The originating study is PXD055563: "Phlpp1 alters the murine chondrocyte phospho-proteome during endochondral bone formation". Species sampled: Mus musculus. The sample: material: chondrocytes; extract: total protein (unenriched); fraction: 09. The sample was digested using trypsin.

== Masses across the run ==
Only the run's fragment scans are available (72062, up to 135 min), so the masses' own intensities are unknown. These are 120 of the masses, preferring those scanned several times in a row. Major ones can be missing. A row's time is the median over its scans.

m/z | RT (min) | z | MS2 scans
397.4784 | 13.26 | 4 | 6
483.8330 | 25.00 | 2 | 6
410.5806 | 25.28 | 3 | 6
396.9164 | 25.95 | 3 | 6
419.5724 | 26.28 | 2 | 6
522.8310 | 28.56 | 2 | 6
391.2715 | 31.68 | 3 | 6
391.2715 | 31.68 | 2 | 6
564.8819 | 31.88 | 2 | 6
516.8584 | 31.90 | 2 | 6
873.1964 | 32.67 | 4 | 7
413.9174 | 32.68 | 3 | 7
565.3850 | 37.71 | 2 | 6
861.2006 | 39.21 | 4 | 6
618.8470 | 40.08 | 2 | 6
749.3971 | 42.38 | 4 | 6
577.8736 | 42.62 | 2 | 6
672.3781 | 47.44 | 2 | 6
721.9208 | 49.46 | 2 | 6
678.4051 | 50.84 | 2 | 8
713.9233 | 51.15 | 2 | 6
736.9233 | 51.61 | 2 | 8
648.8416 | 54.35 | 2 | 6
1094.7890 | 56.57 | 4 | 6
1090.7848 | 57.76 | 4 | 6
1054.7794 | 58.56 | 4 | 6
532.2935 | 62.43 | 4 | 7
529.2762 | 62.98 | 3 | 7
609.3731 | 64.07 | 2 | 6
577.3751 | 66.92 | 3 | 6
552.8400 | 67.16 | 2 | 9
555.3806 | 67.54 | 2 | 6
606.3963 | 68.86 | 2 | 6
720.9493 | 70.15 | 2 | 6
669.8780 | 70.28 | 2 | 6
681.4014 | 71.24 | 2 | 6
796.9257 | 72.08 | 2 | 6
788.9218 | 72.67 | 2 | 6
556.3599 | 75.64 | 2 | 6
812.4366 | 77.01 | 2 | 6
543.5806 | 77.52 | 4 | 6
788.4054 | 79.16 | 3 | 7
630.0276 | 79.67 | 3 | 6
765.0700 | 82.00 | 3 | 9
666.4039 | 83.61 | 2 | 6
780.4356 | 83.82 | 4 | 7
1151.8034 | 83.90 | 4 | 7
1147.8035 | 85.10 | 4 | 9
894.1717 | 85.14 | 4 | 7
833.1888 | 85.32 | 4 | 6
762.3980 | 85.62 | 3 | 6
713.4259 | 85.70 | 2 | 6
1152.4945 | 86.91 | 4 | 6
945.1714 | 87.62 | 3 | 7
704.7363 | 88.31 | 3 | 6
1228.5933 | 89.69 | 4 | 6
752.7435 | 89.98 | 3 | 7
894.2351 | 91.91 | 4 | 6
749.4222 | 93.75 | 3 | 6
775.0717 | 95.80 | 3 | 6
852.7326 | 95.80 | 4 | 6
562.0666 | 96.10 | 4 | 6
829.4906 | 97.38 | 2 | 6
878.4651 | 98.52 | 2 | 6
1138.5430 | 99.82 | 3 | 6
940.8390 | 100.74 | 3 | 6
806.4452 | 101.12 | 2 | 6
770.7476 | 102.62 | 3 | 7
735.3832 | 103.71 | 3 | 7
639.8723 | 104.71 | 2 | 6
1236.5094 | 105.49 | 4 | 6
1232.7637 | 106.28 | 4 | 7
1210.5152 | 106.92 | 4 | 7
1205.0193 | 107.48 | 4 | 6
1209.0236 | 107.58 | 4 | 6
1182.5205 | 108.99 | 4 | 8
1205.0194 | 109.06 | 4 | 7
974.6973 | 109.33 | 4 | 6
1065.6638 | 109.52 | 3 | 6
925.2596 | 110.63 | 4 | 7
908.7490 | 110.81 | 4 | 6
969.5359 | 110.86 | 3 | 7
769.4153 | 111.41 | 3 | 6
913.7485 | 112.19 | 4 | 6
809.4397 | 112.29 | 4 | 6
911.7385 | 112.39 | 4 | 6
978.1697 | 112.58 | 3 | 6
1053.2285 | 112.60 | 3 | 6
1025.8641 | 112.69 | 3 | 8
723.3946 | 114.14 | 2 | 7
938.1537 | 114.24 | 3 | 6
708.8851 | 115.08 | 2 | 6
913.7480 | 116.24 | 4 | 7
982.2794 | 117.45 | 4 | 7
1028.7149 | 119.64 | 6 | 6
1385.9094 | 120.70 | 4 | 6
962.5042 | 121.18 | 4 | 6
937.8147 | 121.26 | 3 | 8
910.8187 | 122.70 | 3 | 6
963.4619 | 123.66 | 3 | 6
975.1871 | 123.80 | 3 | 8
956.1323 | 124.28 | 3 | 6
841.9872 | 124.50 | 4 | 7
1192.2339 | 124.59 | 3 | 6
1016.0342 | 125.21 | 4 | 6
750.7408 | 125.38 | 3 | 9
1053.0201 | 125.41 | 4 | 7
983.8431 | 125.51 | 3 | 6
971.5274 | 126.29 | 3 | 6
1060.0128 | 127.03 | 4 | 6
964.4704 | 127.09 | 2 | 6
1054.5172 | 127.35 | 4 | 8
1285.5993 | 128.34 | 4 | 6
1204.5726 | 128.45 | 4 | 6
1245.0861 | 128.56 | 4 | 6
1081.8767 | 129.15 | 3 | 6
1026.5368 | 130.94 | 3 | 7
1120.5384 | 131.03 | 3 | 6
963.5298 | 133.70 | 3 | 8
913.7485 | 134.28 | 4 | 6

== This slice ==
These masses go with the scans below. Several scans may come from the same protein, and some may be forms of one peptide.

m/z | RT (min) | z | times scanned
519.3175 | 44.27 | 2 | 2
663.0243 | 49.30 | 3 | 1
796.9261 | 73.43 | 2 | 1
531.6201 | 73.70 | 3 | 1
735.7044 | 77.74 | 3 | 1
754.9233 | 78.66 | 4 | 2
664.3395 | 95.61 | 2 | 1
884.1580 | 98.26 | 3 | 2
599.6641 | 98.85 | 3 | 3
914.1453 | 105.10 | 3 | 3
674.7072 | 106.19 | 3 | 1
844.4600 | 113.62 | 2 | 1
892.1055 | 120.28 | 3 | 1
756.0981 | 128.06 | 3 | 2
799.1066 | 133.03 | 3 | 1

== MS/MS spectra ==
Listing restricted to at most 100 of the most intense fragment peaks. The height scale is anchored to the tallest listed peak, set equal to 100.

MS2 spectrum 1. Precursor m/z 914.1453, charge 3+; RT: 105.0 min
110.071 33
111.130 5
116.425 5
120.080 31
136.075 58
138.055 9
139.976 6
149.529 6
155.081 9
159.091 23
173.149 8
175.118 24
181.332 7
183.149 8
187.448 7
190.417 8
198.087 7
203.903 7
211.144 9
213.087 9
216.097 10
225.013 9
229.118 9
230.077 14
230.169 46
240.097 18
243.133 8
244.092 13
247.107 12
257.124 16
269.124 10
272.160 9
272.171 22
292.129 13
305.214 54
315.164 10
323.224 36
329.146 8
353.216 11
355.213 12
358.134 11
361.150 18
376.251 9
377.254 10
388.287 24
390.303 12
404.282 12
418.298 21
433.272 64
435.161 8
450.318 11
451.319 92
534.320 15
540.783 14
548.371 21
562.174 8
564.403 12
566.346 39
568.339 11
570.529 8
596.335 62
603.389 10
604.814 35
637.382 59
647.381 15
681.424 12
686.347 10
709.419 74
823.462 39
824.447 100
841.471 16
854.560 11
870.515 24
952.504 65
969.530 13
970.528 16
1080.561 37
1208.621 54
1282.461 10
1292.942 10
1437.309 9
Peaks accounted for: 120.08 [F immonium] | 136.08 [Y immonium] | 159.09 [W immonium] | 198.09 [int. QS-H2O] | 216.10 [int. QS] | 229.12 [int. LD] | 244.09 [int. DQ] | 257.12 [int. QQ] | 272.16 [int. SAL] | 292.13 [int. QY] | 305.21 [cleaved tag] | 433.27 [b1] | 451.32 [y1] | 566.35 [y2] | 568.34 [a2] | 596.34 [b2] | 637.38 [y3] | 681.42 [a3] | 709.42 [b3] | 823.46 [y4] | 824.45 [b4] | 952.50 [b5] | 970.53 [y5] | 1080.56 [b6] | 1208.62 [b7]
Proposed sequence: (tmtpro)-QYLDQQQYQSALFWADK(tmtpro) (prob. 99%)
Source protein: Cell division cycle protein 16 homolog (Cdc16, Q8R349)

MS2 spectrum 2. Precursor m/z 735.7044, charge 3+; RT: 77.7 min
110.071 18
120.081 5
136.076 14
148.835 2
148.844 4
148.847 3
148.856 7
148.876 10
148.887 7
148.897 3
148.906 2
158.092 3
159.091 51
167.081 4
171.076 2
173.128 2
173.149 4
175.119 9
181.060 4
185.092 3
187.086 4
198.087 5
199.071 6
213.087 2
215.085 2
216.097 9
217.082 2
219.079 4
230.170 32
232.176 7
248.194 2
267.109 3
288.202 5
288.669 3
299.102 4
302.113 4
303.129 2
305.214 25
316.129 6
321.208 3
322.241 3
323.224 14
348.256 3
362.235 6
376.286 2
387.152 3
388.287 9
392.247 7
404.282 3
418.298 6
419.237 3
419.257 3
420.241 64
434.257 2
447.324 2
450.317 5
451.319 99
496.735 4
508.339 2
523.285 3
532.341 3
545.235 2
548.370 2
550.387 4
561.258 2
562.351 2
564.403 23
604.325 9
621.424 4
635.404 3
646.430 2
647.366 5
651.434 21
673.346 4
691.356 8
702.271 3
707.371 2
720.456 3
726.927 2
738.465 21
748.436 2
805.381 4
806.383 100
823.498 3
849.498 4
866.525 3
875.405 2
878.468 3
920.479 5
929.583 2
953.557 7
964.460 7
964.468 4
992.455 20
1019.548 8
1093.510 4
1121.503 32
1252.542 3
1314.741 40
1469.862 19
Peaks accounted for: 159.09 [W immonium] | 167.08 [int. PS-H2O] | 185.09 [int. PS] | 198.09 [int. SQ-H2O] | 216.10 [int. SQ] | 219.08 [int. MS] | 302.11 [int. DW] | 303.13 [int. SQS] | 305.21 [cleaved tag] | 316.13 [int. WE] | 387.15 [int. PSSD] | 392.25 [a1] | 420.24 [b1] | 451.32 [y1] | 564.40 [y2] | 604.33 [b3] | 651.43 [y3] | 673.35 [b4-H2O] | 691.36 [b4] | 702.27 [int. PSSDWE] | 720.46 [y4-H2O] | 738.47 [y4] | 806.38 [b5] | 849.50 [y5-NH3] | 866.53 [y5] | 953.56 [y6] | 964.47 [a6] | 992.46 [b6] | 1093.51 [a7] | 1121.50 [b7] | 1252.54 [b8]
Proposed sequence: (tmtpro)-DPSSDWEMSQSSIK(tmtpro) (prob. 99%)
Source protein: Cell division cycle protein 16 homolog (Cdc16, Q8R349)

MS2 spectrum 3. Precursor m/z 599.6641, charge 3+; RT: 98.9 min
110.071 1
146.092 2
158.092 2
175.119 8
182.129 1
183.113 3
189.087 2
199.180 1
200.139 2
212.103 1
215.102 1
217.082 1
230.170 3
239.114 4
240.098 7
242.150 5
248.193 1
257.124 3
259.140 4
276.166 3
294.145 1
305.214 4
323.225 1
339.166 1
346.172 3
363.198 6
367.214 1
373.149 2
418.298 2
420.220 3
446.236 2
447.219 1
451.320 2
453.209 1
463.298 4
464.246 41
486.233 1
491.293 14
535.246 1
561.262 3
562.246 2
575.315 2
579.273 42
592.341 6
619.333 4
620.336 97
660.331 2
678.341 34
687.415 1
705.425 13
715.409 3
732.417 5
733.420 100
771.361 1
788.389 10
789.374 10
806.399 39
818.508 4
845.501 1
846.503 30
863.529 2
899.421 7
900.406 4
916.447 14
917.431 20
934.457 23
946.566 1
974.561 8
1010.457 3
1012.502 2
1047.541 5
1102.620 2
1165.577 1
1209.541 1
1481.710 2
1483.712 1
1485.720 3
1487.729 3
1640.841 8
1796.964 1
Peaks accounted for: 158.09 [y1-NH3] | 175.12 [y1] | 189.09 [int. DT-CO] | 215.10 [int. VD] | 217.08 [int. DT] | 242.15 [int. LQ] | 257.12 [int. QQ] | 259.14 [y2-NH3] | 276.17 [y2] | 305.21 [cleaved tag] | 463.30 [a1] | 491.29 [b1] | 592.34 [a2] | 620.34 [b2] | 705.43 [a3] | 715.41 [b3-H2O] | 733.42 [b3] | 818.51 [a4] | 846.50 [b4] | 946.57 [a5] | 974.56 [b5] | 1102.62 [b6]
Proposed sequence: (tmtpro)-WELLQQVDTTTR via the M+3 peak (prob. 99%)
Source protein: Keratin, type II cytoskeletal 1 (Krt1, P04104) (or a close relative), a common contaminant

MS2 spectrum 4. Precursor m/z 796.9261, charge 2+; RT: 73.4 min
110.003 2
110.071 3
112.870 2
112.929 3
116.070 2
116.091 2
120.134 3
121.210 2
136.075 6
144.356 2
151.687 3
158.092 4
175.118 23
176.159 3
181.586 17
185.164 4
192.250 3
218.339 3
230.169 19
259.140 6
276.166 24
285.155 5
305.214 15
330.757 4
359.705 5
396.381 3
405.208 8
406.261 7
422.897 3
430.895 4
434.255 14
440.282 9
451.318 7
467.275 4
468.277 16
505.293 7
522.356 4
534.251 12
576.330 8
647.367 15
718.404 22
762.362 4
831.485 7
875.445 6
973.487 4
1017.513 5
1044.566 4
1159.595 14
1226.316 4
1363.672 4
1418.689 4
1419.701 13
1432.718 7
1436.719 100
Peaks accounted for: 158.09 [y1-NH3] | 175.12 [y1] | 259.14 [y2-NH3] | 276.17 [y2] | 285.16 [int. AAAA] | 305.21 [cleaved tag] | 405.21 [y3] | 406.26 [a1] | 434.26 [b1] | 505.29 [b2] | 534.25 [y4] | 576.33 [b3] | 647.37 [b4] | 718.40 [b5] | 762.36 [y6] | 831.49 [b6] | 875.45 [y7] | 1017.51 [y9] | 1159.60 [y11]
Proposed sequence: (tmtpro)-EAAAALVEEETR (prob. 99%)
Source protein: Pre-mRNA-splicing factor SPF27 (Bcas2, Q9D287)

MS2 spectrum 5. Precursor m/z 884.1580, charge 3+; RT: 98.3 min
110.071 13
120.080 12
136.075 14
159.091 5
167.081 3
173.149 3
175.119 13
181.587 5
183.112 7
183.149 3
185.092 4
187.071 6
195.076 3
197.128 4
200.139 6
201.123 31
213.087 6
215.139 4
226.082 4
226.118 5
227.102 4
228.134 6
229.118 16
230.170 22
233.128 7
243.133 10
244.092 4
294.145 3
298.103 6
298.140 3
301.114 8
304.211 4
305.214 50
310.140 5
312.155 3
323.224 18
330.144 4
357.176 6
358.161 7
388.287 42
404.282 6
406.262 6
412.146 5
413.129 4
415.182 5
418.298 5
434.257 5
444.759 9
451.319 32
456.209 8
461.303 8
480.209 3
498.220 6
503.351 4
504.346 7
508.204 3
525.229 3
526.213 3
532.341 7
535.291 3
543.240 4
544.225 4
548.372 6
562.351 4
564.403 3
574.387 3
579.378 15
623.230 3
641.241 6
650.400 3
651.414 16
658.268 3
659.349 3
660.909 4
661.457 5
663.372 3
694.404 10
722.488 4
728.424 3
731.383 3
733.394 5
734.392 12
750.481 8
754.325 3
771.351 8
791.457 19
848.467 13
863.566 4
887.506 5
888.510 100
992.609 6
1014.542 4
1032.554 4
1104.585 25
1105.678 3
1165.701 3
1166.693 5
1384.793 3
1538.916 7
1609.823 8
Peaks accounted for: 120.08 [F immonium] | 201.12 [a2] | 229.12 [b2] | 301.11 [int. GEN] | 305.21 [cleaved tag] | 310.14 [int. PPD] | 357.18 [int. ENI] | 358.16 [b3] | 415.18 [b4] | 444.76 [y5²⁺] | 451.32 [y1] | 526.21 [b5-H2O] | 544.23 [b5] | 562.35 [y2-NH3] | 579.38 [y2] | 641.24 [b6-NH3] | 651.41 [int. FAK(tmtpro)] | 658.27 [b6] | 660.91 [y6²⁺] | 694.40 [y3] | 750.48 [int. VFAK(tmtpro)] | 754.33 [b7-NH3] | 771.35 [b7] | 791.46 [y4] | 888.51 [y5] | 1538.92 [y8]
Proposed sequence: DLEGENIEIVFAK(tmtpro)PPDQK(tmtpro) (prob. 99%)
Source protein: Heterogeneous nuclear ribonucleoprotein Q (Syncrip, Q7TMK9)

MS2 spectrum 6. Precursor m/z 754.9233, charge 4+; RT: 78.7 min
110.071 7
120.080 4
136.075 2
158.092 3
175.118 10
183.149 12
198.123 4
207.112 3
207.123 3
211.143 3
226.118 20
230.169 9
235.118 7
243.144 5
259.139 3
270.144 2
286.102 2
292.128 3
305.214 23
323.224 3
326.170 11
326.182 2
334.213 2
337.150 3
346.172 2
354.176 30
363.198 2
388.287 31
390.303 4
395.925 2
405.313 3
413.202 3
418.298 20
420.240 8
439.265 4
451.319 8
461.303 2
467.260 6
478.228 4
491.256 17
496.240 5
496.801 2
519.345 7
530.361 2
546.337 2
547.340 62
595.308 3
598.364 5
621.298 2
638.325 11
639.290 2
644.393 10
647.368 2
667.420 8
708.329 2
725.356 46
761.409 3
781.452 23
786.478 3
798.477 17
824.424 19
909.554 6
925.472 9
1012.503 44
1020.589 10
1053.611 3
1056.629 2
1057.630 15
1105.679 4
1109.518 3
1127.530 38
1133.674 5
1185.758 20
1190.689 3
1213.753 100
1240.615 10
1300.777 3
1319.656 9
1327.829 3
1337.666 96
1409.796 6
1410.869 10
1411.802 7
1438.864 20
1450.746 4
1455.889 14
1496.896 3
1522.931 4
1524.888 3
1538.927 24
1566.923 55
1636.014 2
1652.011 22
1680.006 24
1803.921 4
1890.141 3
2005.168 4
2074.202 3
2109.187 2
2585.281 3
Peaks accounted for: 110.07 [H immonium] | 120.08 [F immonium] | 158.09 [y1-NH3] | 175.12 [y1] | 183.15 [int. IP-CO] | 198.12 [int. PQ-CO] | 207.12 [int. PH-CO] | 211.14 [int. IP] | 226.12 [int. PQ] | 235.12 [int. PH] | 259.14 [y2-NH3] | 292.13 [int. SFG] | 305.21 [cleaved tag] | 326.17 [int. PID] | 346.17 [y3-NH3] | 354.18 [y7-H2O²⁺] | 363.20 [y3] | 390.30 [a1] | 413.20 [int. PIDS] | 418.30 [b1] | 467.26 [int. PQQI] | 491.26 [y5] | 519.35 [a2] | 530.36 [int. K(tmtpro)P] | 547.34 [b2] | 621.30 [y6-NH3] | 638.33 [y6] | 644.39 [b3] | 667.42 [int. PHK(tmtpro)] | 708.33 [y7-NH3] | 725.36 [y7] | 781.45 [b4] | 786.48 [int. K(tmtpro)PQQ] | 824.42 [y8] | 925.47 [y9] | 1012.50 [y10] | 1020.59 [int. PHK(tmtpro)PQQ] | 1109.52 [y11-H2O] | 1127.53 [y11] | 1185.76 [a5] | 1213.75 [b5] | 1240.62 [y12] | 1319.66 [y13-H2O] | 1337.67 [y13] | 1410.87 [a7] | 1438.86 [b7] | 1450.75 [y14] | 1538.93 [a8] | 1566.92 [b8] | 1652.01 [a9] | 1680.01 [b9] | 1803.92 [y17] | 1890.14 [b11] | 2005.17 [b12] | 2074.20 [b13-H2O]
Proposed sequence: (tmtpro)-LEPHK(tmtpro)PQQIPIDSTVSFGASTR (prob. 99%)
Source protein: Nuclear inhibitor of protein phosphatase 1 (Ppp1r8, Q8R3G1)

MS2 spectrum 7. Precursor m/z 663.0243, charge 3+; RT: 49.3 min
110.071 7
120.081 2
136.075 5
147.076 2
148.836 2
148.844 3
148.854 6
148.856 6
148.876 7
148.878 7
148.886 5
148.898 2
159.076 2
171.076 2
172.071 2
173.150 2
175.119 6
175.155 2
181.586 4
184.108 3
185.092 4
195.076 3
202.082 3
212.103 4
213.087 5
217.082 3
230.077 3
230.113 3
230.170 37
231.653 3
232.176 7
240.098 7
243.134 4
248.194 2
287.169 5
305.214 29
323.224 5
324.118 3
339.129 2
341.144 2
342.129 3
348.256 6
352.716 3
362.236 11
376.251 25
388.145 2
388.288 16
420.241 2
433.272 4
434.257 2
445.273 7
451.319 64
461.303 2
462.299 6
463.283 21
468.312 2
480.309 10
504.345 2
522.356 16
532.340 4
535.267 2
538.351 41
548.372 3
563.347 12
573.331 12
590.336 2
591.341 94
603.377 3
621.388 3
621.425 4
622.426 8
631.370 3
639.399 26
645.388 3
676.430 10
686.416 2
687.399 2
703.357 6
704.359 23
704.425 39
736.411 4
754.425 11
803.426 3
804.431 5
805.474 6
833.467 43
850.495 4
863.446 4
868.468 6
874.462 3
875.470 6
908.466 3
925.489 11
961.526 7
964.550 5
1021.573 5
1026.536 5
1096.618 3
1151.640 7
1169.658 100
Peaks accounted for: 159.08 [int. TG] | 172.07 [int. GN] | 202.08 [int. ND-CO] | 212.10 [int. QT-H2O] | 217.08 [int. DT] | 230.08 [int. ND] | 230.11 [int. QT] | 243.13 [int. LE] | 305.21 [cleaved tag] | 348.26 [a1] | 376.25 [b1] | 388.15 [int. TGND] | 445.27 [b2-H2O] | 451.32 [y1] | 463.28 [b2] | 538.35 [y2] | 563.35 [a3] | 573.33 [b3-H2O] | 591.34 [b3] | 621.39 [y3-H2O] | 639.40 [y3] | 676.43 [a4] | 686.42 [b4-H2O] | 687.40 [b4-NH3] | 704.43 [b4] | 736.41 [y4-H2O] | 754.43 [y4] | 805.47 [a5] | 833.47 [b5] | 868.47 [y5] | 908.47 [y6-NH3] | 925.49 [y6] | 961.53 [b6] | 1026.54 [y7]
Proposed sequence: (tmtpro)-ASQLEQTGNDTSK(tmtpro) (prob. 99%)
Source protein: Nesprin-1 (Syne1, Q6ZWR6)

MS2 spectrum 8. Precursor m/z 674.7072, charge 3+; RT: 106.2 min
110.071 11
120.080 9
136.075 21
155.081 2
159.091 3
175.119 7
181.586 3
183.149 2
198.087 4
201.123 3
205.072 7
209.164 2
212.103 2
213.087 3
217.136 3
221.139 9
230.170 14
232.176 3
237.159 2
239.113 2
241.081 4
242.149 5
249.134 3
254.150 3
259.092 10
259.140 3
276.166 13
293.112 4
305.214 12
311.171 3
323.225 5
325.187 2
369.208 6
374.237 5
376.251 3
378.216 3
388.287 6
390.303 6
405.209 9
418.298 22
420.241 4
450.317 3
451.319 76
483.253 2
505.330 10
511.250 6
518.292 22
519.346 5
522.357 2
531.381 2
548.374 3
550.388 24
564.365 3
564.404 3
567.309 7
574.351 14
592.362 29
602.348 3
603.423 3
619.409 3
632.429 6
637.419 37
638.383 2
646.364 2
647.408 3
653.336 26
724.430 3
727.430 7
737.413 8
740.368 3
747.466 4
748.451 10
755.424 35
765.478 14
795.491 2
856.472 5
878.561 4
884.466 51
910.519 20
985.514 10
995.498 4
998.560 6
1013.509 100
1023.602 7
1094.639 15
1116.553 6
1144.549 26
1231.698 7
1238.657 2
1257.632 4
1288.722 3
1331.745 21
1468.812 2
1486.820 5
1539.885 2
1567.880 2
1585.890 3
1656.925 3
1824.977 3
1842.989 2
Peaks accounted for: 136.08 [Y immonium] | 241.08 [int. EE-H2O] | 242.15 [int. LQ] | 259.09 [int. EE] | 293.11 [int. YE] | 305.21 [cleaved tag] | 374.24 [y4-H2O²⁺] | 390.30 [a1] | 418.30 [b1] | 451.32 [y1] | 505.33 [b2] | 550.39 [y2] | 564.37 [a3] | 574.35 [b3-H2O] | 592.36 [b3] | 619.41 [y3-H2O] | 637.42 [y3] | 727.43 [a4] | 737.41 [b4-H2O] | 747.47 [y4-H2O] | 748.45 [y4-NH3] | 755.42 [b4] | 765.48 [y4] | 856.47 [a5] | 878.56 [y5] | 884.47 [b5] | 985.51 [a6] | 995.50 [b6-H2O] | 1013.51 [b6] | 1116.55 [a7] | 1144.55 [b7] | 1257.63 [b8]
Proposed sequence: (tmtpro)-LSSYEEMLQSVK(tmtpro) (prob. 99%)
Source protein: Exocyst complex component 1 (Exoc1, Q8R3S6)

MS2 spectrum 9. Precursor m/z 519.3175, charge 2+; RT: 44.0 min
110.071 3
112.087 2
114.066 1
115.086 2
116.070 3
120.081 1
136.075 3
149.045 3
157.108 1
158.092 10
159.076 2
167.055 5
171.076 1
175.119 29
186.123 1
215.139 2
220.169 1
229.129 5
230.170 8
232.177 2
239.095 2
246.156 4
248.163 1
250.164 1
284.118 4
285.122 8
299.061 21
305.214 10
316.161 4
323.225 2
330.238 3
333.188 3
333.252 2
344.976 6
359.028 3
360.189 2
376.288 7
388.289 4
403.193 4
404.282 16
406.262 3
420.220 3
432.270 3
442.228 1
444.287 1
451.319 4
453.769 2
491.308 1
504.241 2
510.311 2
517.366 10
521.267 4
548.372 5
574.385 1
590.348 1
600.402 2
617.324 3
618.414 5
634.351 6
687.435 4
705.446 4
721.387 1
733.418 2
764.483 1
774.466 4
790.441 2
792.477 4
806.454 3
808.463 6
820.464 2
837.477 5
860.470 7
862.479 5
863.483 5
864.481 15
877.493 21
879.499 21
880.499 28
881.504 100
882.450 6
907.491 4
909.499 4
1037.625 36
Peaks accounted for: 112.09 [R-NH3 immonium] | 157.11 [y1-H2O] | 158.09 [y1-NH3] | 175.12 [y1] | 229.13 [y2-NH3] | 246.16 [y2] | 305.21 [cleaved tag] | 316.16 [y3-NH3] | 333.19 [y3] | 403.19 [y4-NH3] | 406.26 [b1] | 420.22 [y4] | 510.31 [precursor-H2O²⁺] | 600.40 [b3-H2O] | 618.41 [b3] | 687.44 [b4-H2O] | 705.45 [b4] | 764.48 [a5] | 774.47 [b5-H2O] | 792.48 [b5] | 1037.63 [precursor]
Proposed sequence: (tmtpro)-TVLSSAR (prob. 95%)
Source protein: Ral GTPase-activating protein subunit alpha-1 (Ralgapa1, Q6GYP7)

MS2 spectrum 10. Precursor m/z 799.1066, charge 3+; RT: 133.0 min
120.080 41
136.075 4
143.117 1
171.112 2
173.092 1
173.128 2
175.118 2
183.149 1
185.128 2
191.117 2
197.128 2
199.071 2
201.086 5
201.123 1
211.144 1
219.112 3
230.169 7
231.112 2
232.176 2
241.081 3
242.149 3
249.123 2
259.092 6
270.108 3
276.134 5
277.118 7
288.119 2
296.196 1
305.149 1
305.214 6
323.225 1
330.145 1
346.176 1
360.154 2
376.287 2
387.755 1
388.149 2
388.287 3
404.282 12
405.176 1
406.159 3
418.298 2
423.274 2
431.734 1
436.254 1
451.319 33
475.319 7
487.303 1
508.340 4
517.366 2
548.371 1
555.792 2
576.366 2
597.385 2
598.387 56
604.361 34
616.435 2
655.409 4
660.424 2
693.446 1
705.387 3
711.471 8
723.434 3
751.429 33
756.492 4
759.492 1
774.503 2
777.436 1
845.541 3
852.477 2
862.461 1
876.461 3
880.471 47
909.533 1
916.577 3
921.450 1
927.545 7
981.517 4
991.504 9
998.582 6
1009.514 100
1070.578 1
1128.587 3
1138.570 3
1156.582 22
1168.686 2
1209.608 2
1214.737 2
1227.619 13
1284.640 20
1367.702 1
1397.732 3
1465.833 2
Peaks accounted for: 120.08 [F immonium] | 143.12 [int. GL-CO] | 171.11 [int. GL] | 173.09 [int. AE-CO] | 173.13 [int. SI-CO] | 185.13 [int. LA] | 191.12 [int. FA-CO] | 201.09 [int. AE] | 201.12 [int. SI] | 219.11 [int. FA] | 241.08 [int. EE-H2O] | 242.15 [int. AGL] | 249.12 [int. EF-CO] | 259.09 [int. EE] | 270.11 [int. AES-H2O] | 276.13 [int. FAG] | 277.12 [int. EF] | 288.12 [int. AES] | 305.21 [cleaved tag] | 376.29 [a1] | 388.15 [int. EFE-H2O] | 404.28 [b1] | 405.18 [int. EFAG] | 406.16 [int. EFE] | 451.32 [y1] | 475.32 [b2] | 576.37 [a3] | 598.39 [y2] | 604.36 [b3] | 711.47 [y3] | 723.43 [a4] | 751.43 [b4] | 852.48 [a5] | 862.46 [b5-H2O] | 880.47 [b5] | 909.53 [y5-H2O] | 927.55 [y5] | 981.52 [a6] | 991.50 [b6-H2O] | 998.58 [y6] | 1009.51 [b6] | 1128.59 [a7] | 1138.57 [b7-H2O] | 1156.58 [b7] | 1168.69 [y8] | 1209.61 [b8-H2O] | 1227.62 [b8] | 1284.64 [b9] | 1397.73 [b10]
Proposed sequence: (tmtpro)-VAEFEEFAGLAESIFK(tmtpro) (prob. 99%)
Source protein: Exocyst complex component 1 (Exoc1, Q8R3S6)

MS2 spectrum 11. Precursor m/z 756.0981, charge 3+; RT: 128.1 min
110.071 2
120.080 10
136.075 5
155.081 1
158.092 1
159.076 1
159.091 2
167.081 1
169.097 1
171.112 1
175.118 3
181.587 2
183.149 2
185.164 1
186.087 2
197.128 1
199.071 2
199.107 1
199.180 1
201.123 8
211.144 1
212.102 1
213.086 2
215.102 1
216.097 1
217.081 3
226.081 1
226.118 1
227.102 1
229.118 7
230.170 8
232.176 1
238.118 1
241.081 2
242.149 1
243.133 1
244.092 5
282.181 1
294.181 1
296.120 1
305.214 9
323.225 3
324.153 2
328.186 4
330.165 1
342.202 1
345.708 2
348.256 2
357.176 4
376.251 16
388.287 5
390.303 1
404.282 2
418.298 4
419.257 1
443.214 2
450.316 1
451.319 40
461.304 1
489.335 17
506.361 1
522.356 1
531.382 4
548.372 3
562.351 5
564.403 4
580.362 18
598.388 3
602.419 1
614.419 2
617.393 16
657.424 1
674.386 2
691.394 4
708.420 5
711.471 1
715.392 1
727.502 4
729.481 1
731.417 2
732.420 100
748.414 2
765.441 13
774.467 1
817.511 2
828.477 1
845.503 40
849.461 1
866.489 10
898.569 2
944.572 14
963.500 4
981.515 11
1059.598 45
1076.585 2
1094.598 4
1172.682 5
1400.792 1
Peaks accounted for: 158.09 [int. GQ-CO] | 159.08 [int. TG] | 186.09 [int. GQ] | 199.07 [int. DT-H2O] | 201.12 [int. DL-CO] | 215.10 [int. VD] | 216.10 [int. QD-CO] | 217.08 [int. DT] | 229.12 [int. DL] | 242.15 [int. LQ] | 244.09 [int. QD] | 305.21 [cleaved tag] | 328.19 [int. DLV] | 330.17 [int. LDT] | 342.20 [int. DLL] | 345.71 [y3-H2O²⁺] | 348.26 [a1] | 357.18 [int. LQD] | 376.25 [b1] | 443.21 [int. DLVD] | 451.32 [y1] | 489.34 [b2] | 562.35 [y2-H2O] | 580.36 [y2] | 617.39 [b3] | 691.39 [y3-NH3] | 708.42 [y3] | 715.39 [b4-NH3] | 732.42 [b4] | 748.41 [y4-NH3] | 765.44 [y4] | 817.51 [a5] | 828.48 [b5-NH3] | 845.50 [b5] | 849.46 [y5-NH3] | 866.49 [y5] | 944.57 [b6] | 963.50 [y6-H2O] | 981.52 [y6] | 1059.60 [b7] | 1076.59 [y7-H2O] | 1094.60 [y7] | 1172.68 [b8] | 1400.79 [b10]
Proposed sequence: (tmtpro)-ALQDLVDLLDTGQEK(tmtpro) (prob. 99%)
Source protein: Nesprin-1 (Syne1, Q6ZWR6)

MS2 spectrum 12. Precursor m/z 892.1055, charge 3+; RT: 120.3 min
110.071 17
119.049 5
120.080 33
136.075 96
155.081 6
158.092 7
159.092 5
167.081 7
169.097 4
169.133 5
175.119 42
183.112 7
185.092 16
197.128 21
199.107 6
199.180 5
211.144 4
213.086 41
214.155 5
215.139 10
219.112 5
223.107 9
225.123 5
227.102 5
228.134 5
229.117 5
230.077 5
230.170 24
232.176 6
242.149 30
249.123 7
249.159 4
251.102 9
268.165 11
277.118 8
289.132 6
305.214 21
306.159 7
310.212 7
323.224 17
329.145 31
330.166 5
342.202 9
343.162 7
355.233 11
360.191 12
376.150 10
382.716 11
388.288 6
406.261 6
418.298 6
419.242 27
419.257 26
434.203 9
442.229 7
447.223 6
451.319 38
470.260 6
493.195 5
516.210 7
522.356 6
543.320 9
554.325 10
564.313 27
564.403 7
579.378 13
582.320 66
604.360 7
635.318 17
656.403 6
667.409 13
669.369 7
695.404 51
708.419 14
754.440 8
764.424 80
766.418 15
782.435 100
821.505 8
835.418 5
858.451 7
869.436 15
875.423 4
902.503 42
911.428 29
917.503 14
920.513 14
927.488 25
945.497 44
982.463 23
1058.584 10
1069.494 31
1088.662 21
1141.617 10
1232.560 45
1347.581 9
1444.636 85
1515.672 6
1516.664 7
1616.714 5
Peaks accounted for: 120.08 [F immonium] | 136.08 [Y immonium] | 158.09 [y1-NH3] | 169.10 [int. AP] | 175.12 [y1] | 185.09 [int. PD-CO] | 197.13 [int. LT-H2O] | 213.09 [int. PD] | 215.14 [int. LT] | 219.11 [int. AF] | 223.11 [int. SY-CO] | 229.12 [int. DI] | 249.12 [int. FE-CO] | 251.10 [int. SY] | 277.12 [int. FE] | 289.13 [y2-NH3] | 305.21 [cleaved tag] | 306.16 [y2] | 330.17 [int. TDI] | 376.15 [int. PDY] | 419.24 [y3] | 419.26 [b1] | 493.20 [int. FETD] | 554.33 [a2] | 564.31 [b2-H2O] | 582.32 [b2] | 635.32 [y5] | 667.41 [a3] | 695.40 [b3] | 754.44 [a4] | 764.42 [b4-H2O] | 782.44 [b4] | 911.43 [y7] | 917.50 [a5] | 927.49 [b5-H2O] | 945.50 [b5] | 982.46 [y8] | 1058.58 [b6] | 1069.49 [y9] | 1141.62 [b7-H2O] | 1232.56 [y10] | 1347.58 [y11] | 1444.64 [y12] | 1515.67 [y13] | 1516.66 [y13 iso1] | 1616.71 [y14]
Proposed sequence: (tmtpro)-NYLSYLTAPDYSAFETDIMR (prob. 99%)
Source protein: Pre-mRNA-splicing factor SPF27 (Bcas2, Q9D287)

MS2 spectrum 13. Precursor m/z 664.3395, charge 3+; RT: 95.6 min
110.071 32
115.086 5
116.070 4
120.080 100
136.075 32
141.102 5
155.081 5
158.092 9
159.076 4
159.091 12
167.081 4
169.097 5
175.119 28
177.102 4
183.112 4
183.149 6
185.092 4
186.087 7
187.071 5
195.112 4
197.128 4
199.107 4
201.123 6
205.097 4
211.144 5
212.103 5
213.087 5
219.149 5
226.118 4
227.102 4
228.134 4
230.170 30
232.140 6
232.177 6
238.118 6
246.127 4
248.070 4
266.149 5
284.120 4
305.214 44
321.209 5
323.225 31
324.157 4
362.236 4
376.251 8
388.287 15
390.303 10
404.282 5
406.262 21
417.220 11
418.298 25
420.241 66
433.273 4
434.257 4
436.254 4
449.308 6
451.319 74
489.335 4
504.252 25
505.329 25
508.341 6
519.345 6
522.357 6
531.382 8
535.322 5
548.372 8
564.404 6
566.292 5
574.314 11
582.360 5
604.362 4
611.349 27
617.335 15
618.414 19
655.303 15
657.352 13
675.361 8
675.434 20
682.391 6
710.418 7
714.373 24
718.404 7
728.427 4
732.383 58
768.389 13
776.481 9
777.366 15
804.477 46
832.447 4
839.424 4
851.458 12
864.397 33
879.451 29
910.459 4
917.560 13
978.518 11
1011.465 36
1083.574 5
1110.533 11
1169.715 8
Peaks accounted for: 120.08 [F immonium] | 158.09 [y1-NH3] | 175.12 [y1] | 232.14 [y2] | 305.21 [cleaved tag] | 417.22 [y4] | 420.24 [b1] | 504.25 [y5] | 574.31 [b3] | 617.34 [y6] | 657.35 [b4-H2O] | 675.36 [b4] | 714.37 [b5-H2O] | 732.38 [b5] | 777.37 [y7] | 851.46 [a6] | 864.40 [y8] | 879.45 [b6] | 978.52 [b7] | 1011.47 [y9] | 1110.53 [y10]
Proposed sequence: (tmtpro)-DPGTGFVFSC(cam)LSGQGR via the M+2 peak (prob. 90%)
Source protein: Paladin (Pald1, P70261)

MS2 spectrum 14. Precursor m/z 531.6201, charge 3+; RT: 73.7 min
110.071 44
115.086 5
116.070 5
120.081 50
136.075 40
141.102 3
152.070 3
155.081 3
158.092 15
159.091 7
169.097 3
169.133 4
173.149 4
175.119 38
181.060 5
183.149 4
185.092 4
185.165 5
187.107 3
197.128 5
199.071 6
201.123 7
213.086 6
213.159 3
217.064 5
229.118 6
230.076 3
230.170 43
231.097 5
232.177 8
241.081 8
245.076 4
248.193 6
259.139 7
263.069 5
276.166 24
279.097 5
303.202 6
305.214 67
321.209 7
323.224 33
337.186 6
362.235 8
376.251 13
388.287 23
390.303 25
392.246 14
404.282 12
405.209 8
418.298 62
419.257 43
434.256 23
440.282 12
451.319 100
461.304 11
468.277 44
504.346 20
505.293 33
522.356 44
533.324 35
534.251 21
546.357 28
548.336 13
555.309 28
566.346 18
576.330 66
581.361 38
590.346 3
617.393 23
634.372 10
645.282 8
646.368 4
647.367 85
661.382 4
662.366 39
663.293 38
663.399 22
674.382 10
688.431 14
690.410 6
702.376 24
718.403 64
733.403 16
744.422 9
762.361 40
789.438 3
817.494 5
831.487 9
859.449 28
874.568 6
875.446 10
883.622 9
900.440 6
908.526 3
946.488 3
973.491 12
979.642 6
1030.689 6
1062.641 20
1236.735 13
The same neutral mass as scan 4, at another charge and at about the same time. Shared peaks include that scan's b5, b6, y1, y2, y3, y4, y6 and y7.
Peaks accounted for: 158.09 [y1-NH3] | 175.12 [y1] | 259.14 [y2-NH3] | 276.17 [y2] | 305.21 [cleaved tag] | 405.21 [y3] | 434.26 [b1] | 505.29 [b2] | 534.25 [y4] | 548.34 [a3] | 576.33 [b3] | 645.28 [y5-H2O] | 647.37 [b4] | 663.29 [y5] | 690.41 [a5] | 718.40 [b5] | 762.36 [y6] | 831.49 [b6] | 875.45 [y7] | 946.49 [y8]
Proposed sequence: (tmtpro)-EAAAALVEEETR (prob. 99%)
Source protein: Pre-mRNA-splicing factor SPF27 (Bcas2, Q9D287)

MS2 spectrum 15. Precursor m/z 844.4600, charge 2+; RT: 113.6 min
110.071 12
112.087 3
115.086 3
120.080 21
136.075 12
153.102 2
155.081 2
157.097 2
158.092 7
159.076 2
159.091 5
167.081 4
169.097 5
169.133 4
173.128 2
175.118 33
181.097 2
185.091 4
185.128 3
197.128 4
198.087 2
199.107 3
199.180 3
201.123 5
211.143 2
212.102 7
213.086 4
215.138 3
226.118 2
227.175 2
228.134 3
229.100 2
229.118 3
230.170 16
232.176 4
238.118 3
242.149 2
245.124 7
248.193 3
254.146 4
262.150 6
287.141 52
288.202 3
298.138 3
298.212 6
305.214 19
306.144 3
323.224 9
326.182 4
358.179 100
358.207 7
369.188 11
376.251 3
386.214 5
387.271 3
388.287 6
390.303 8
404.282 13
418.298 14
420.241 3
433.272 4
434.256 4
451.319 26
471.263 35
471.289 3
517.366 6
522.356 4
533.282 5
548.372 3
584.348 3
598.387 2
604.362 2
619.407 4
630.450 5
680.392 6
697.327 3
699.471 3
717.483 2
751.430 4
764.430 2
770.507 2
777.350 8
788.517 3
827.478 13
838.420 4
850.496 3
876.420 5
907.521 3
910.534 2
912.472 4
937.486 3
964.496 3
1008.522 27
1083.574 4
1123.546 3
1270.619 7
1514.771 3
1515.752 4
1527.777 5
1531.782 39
Peaks accounted for: 112.09 [R-NH3 immonium] | 120.08 [F immonium] | 158.09 [y1-NH3] | 175.12 [y1] | 228.13 [int. AVG] | 305.21 [cleaved tag] | 306.14 [int. GFT] | 369.19 [y3-NH3] | 386.21 [y3] | 390.30 [a1] | 418.30 [b1] | 533.28 [y4] | 680.39 [b3] | 751.43 [b4] | 838.42 [y7] | 850.50 [b5] | 907.52 [b6] | 937.49 [y8] | 1008.52 [y9] | 1123.55 [y10] | 1270.62 [y11]
Proposed sequence: (tmtpro)-IFDAVGFTFPNR (prob. 99%)
Source protein: Neurochondrin (Ncdn, Q9Z0E0)

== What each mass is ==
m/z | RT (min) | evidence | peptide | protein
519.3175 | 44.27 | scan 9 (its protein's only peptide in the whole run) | (tmtpro)-TVLSSAR | Ralgapa1 (rests on one peptide)
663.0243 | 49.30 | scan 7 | (tmtpro)-ASQLEQTGNDTSK(tmtpro) | Syne1
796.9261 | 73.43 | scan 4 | (tmtpro)-EAAAALVEEETR | Bcas2
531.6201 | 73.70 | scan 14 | (tmtpro)-EAAAALVEEETR | Bcas2
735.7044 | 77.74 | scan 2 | (tmtpro)-DPSSDWEMSQSSIK(tmtpro) | Cdc16
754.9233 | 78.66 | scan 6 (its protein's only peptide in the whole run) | (tmtpro)-LEPHK(tmtpro)PQQIPIDSTVSFGASTR | Ppp1r8 (rests on one peptide)
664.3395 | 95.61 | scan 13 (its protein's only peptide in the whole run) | (tmtpro)-DPGTGFVFSC(cam)LSGQGR via the M+2 peak | Pald1 (rests on one peptide)
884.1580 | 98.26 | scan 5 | DLEGENIEIVFAK(tmtpro)PPDQK(tmtpro) | Syncrip
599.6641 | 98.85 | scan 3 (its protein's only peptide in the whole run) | (tmtpro)-WELLQQVDTTTR via the M+3 peak | Krt1 (or a close relative), a contaminant (rests on one peptide)
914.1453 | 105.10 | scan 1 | (tmtpro)-QYLDQQQYQSALFWADK(tmtpro) | Cdc16
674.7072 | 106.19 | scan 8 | (tmtpro)-LSSYEEMLQSVK(tmtpro) | Exoc1
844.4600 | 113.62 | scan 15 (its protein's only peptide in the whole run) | (tmtpro)-IFDAVGFTFPNR | Ncdn (rests on one peptide)
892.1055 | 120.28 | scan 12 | (tmtpro)-NYLSYLTAPDYSAFETDIMR | Bcas2
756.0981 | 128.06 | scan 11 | (tmtpro)-ALQDLVDLLDTGQEK(tmtpro) | Syne1
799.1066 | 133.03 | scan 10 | (tmtpro)-VAEFEEFAGLAESIFK(tmtpro) | Exoc1

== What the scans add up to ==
- Scans 1 and 2: 2 peptides of Cell division cycle protein 16 homolog (Cdc16, Q8R349). These scans cover residues 12-28 and 116-129 of its 620 residues.
- Scans 4, 12 and 14: 2 peptides of Pre-mRNA-splicing factor SPF27 (Bcas2, Q9D287). These scans cover residues 30-41 and 48-67 of its 225 residues.
- Scans 7 and 11: 2 peptides of Nesprin-1 (Syne1, Q6ZWR6). These scans cover residues 5164-5176 and 6597-6611 of its 8799 residues.
- Scans 8 and 10: 2 peptides of Exocyst complex component 1 (Exoc1, Q8R3S6). These scans cover residues 235-246 and 675-690 of its 894 residues.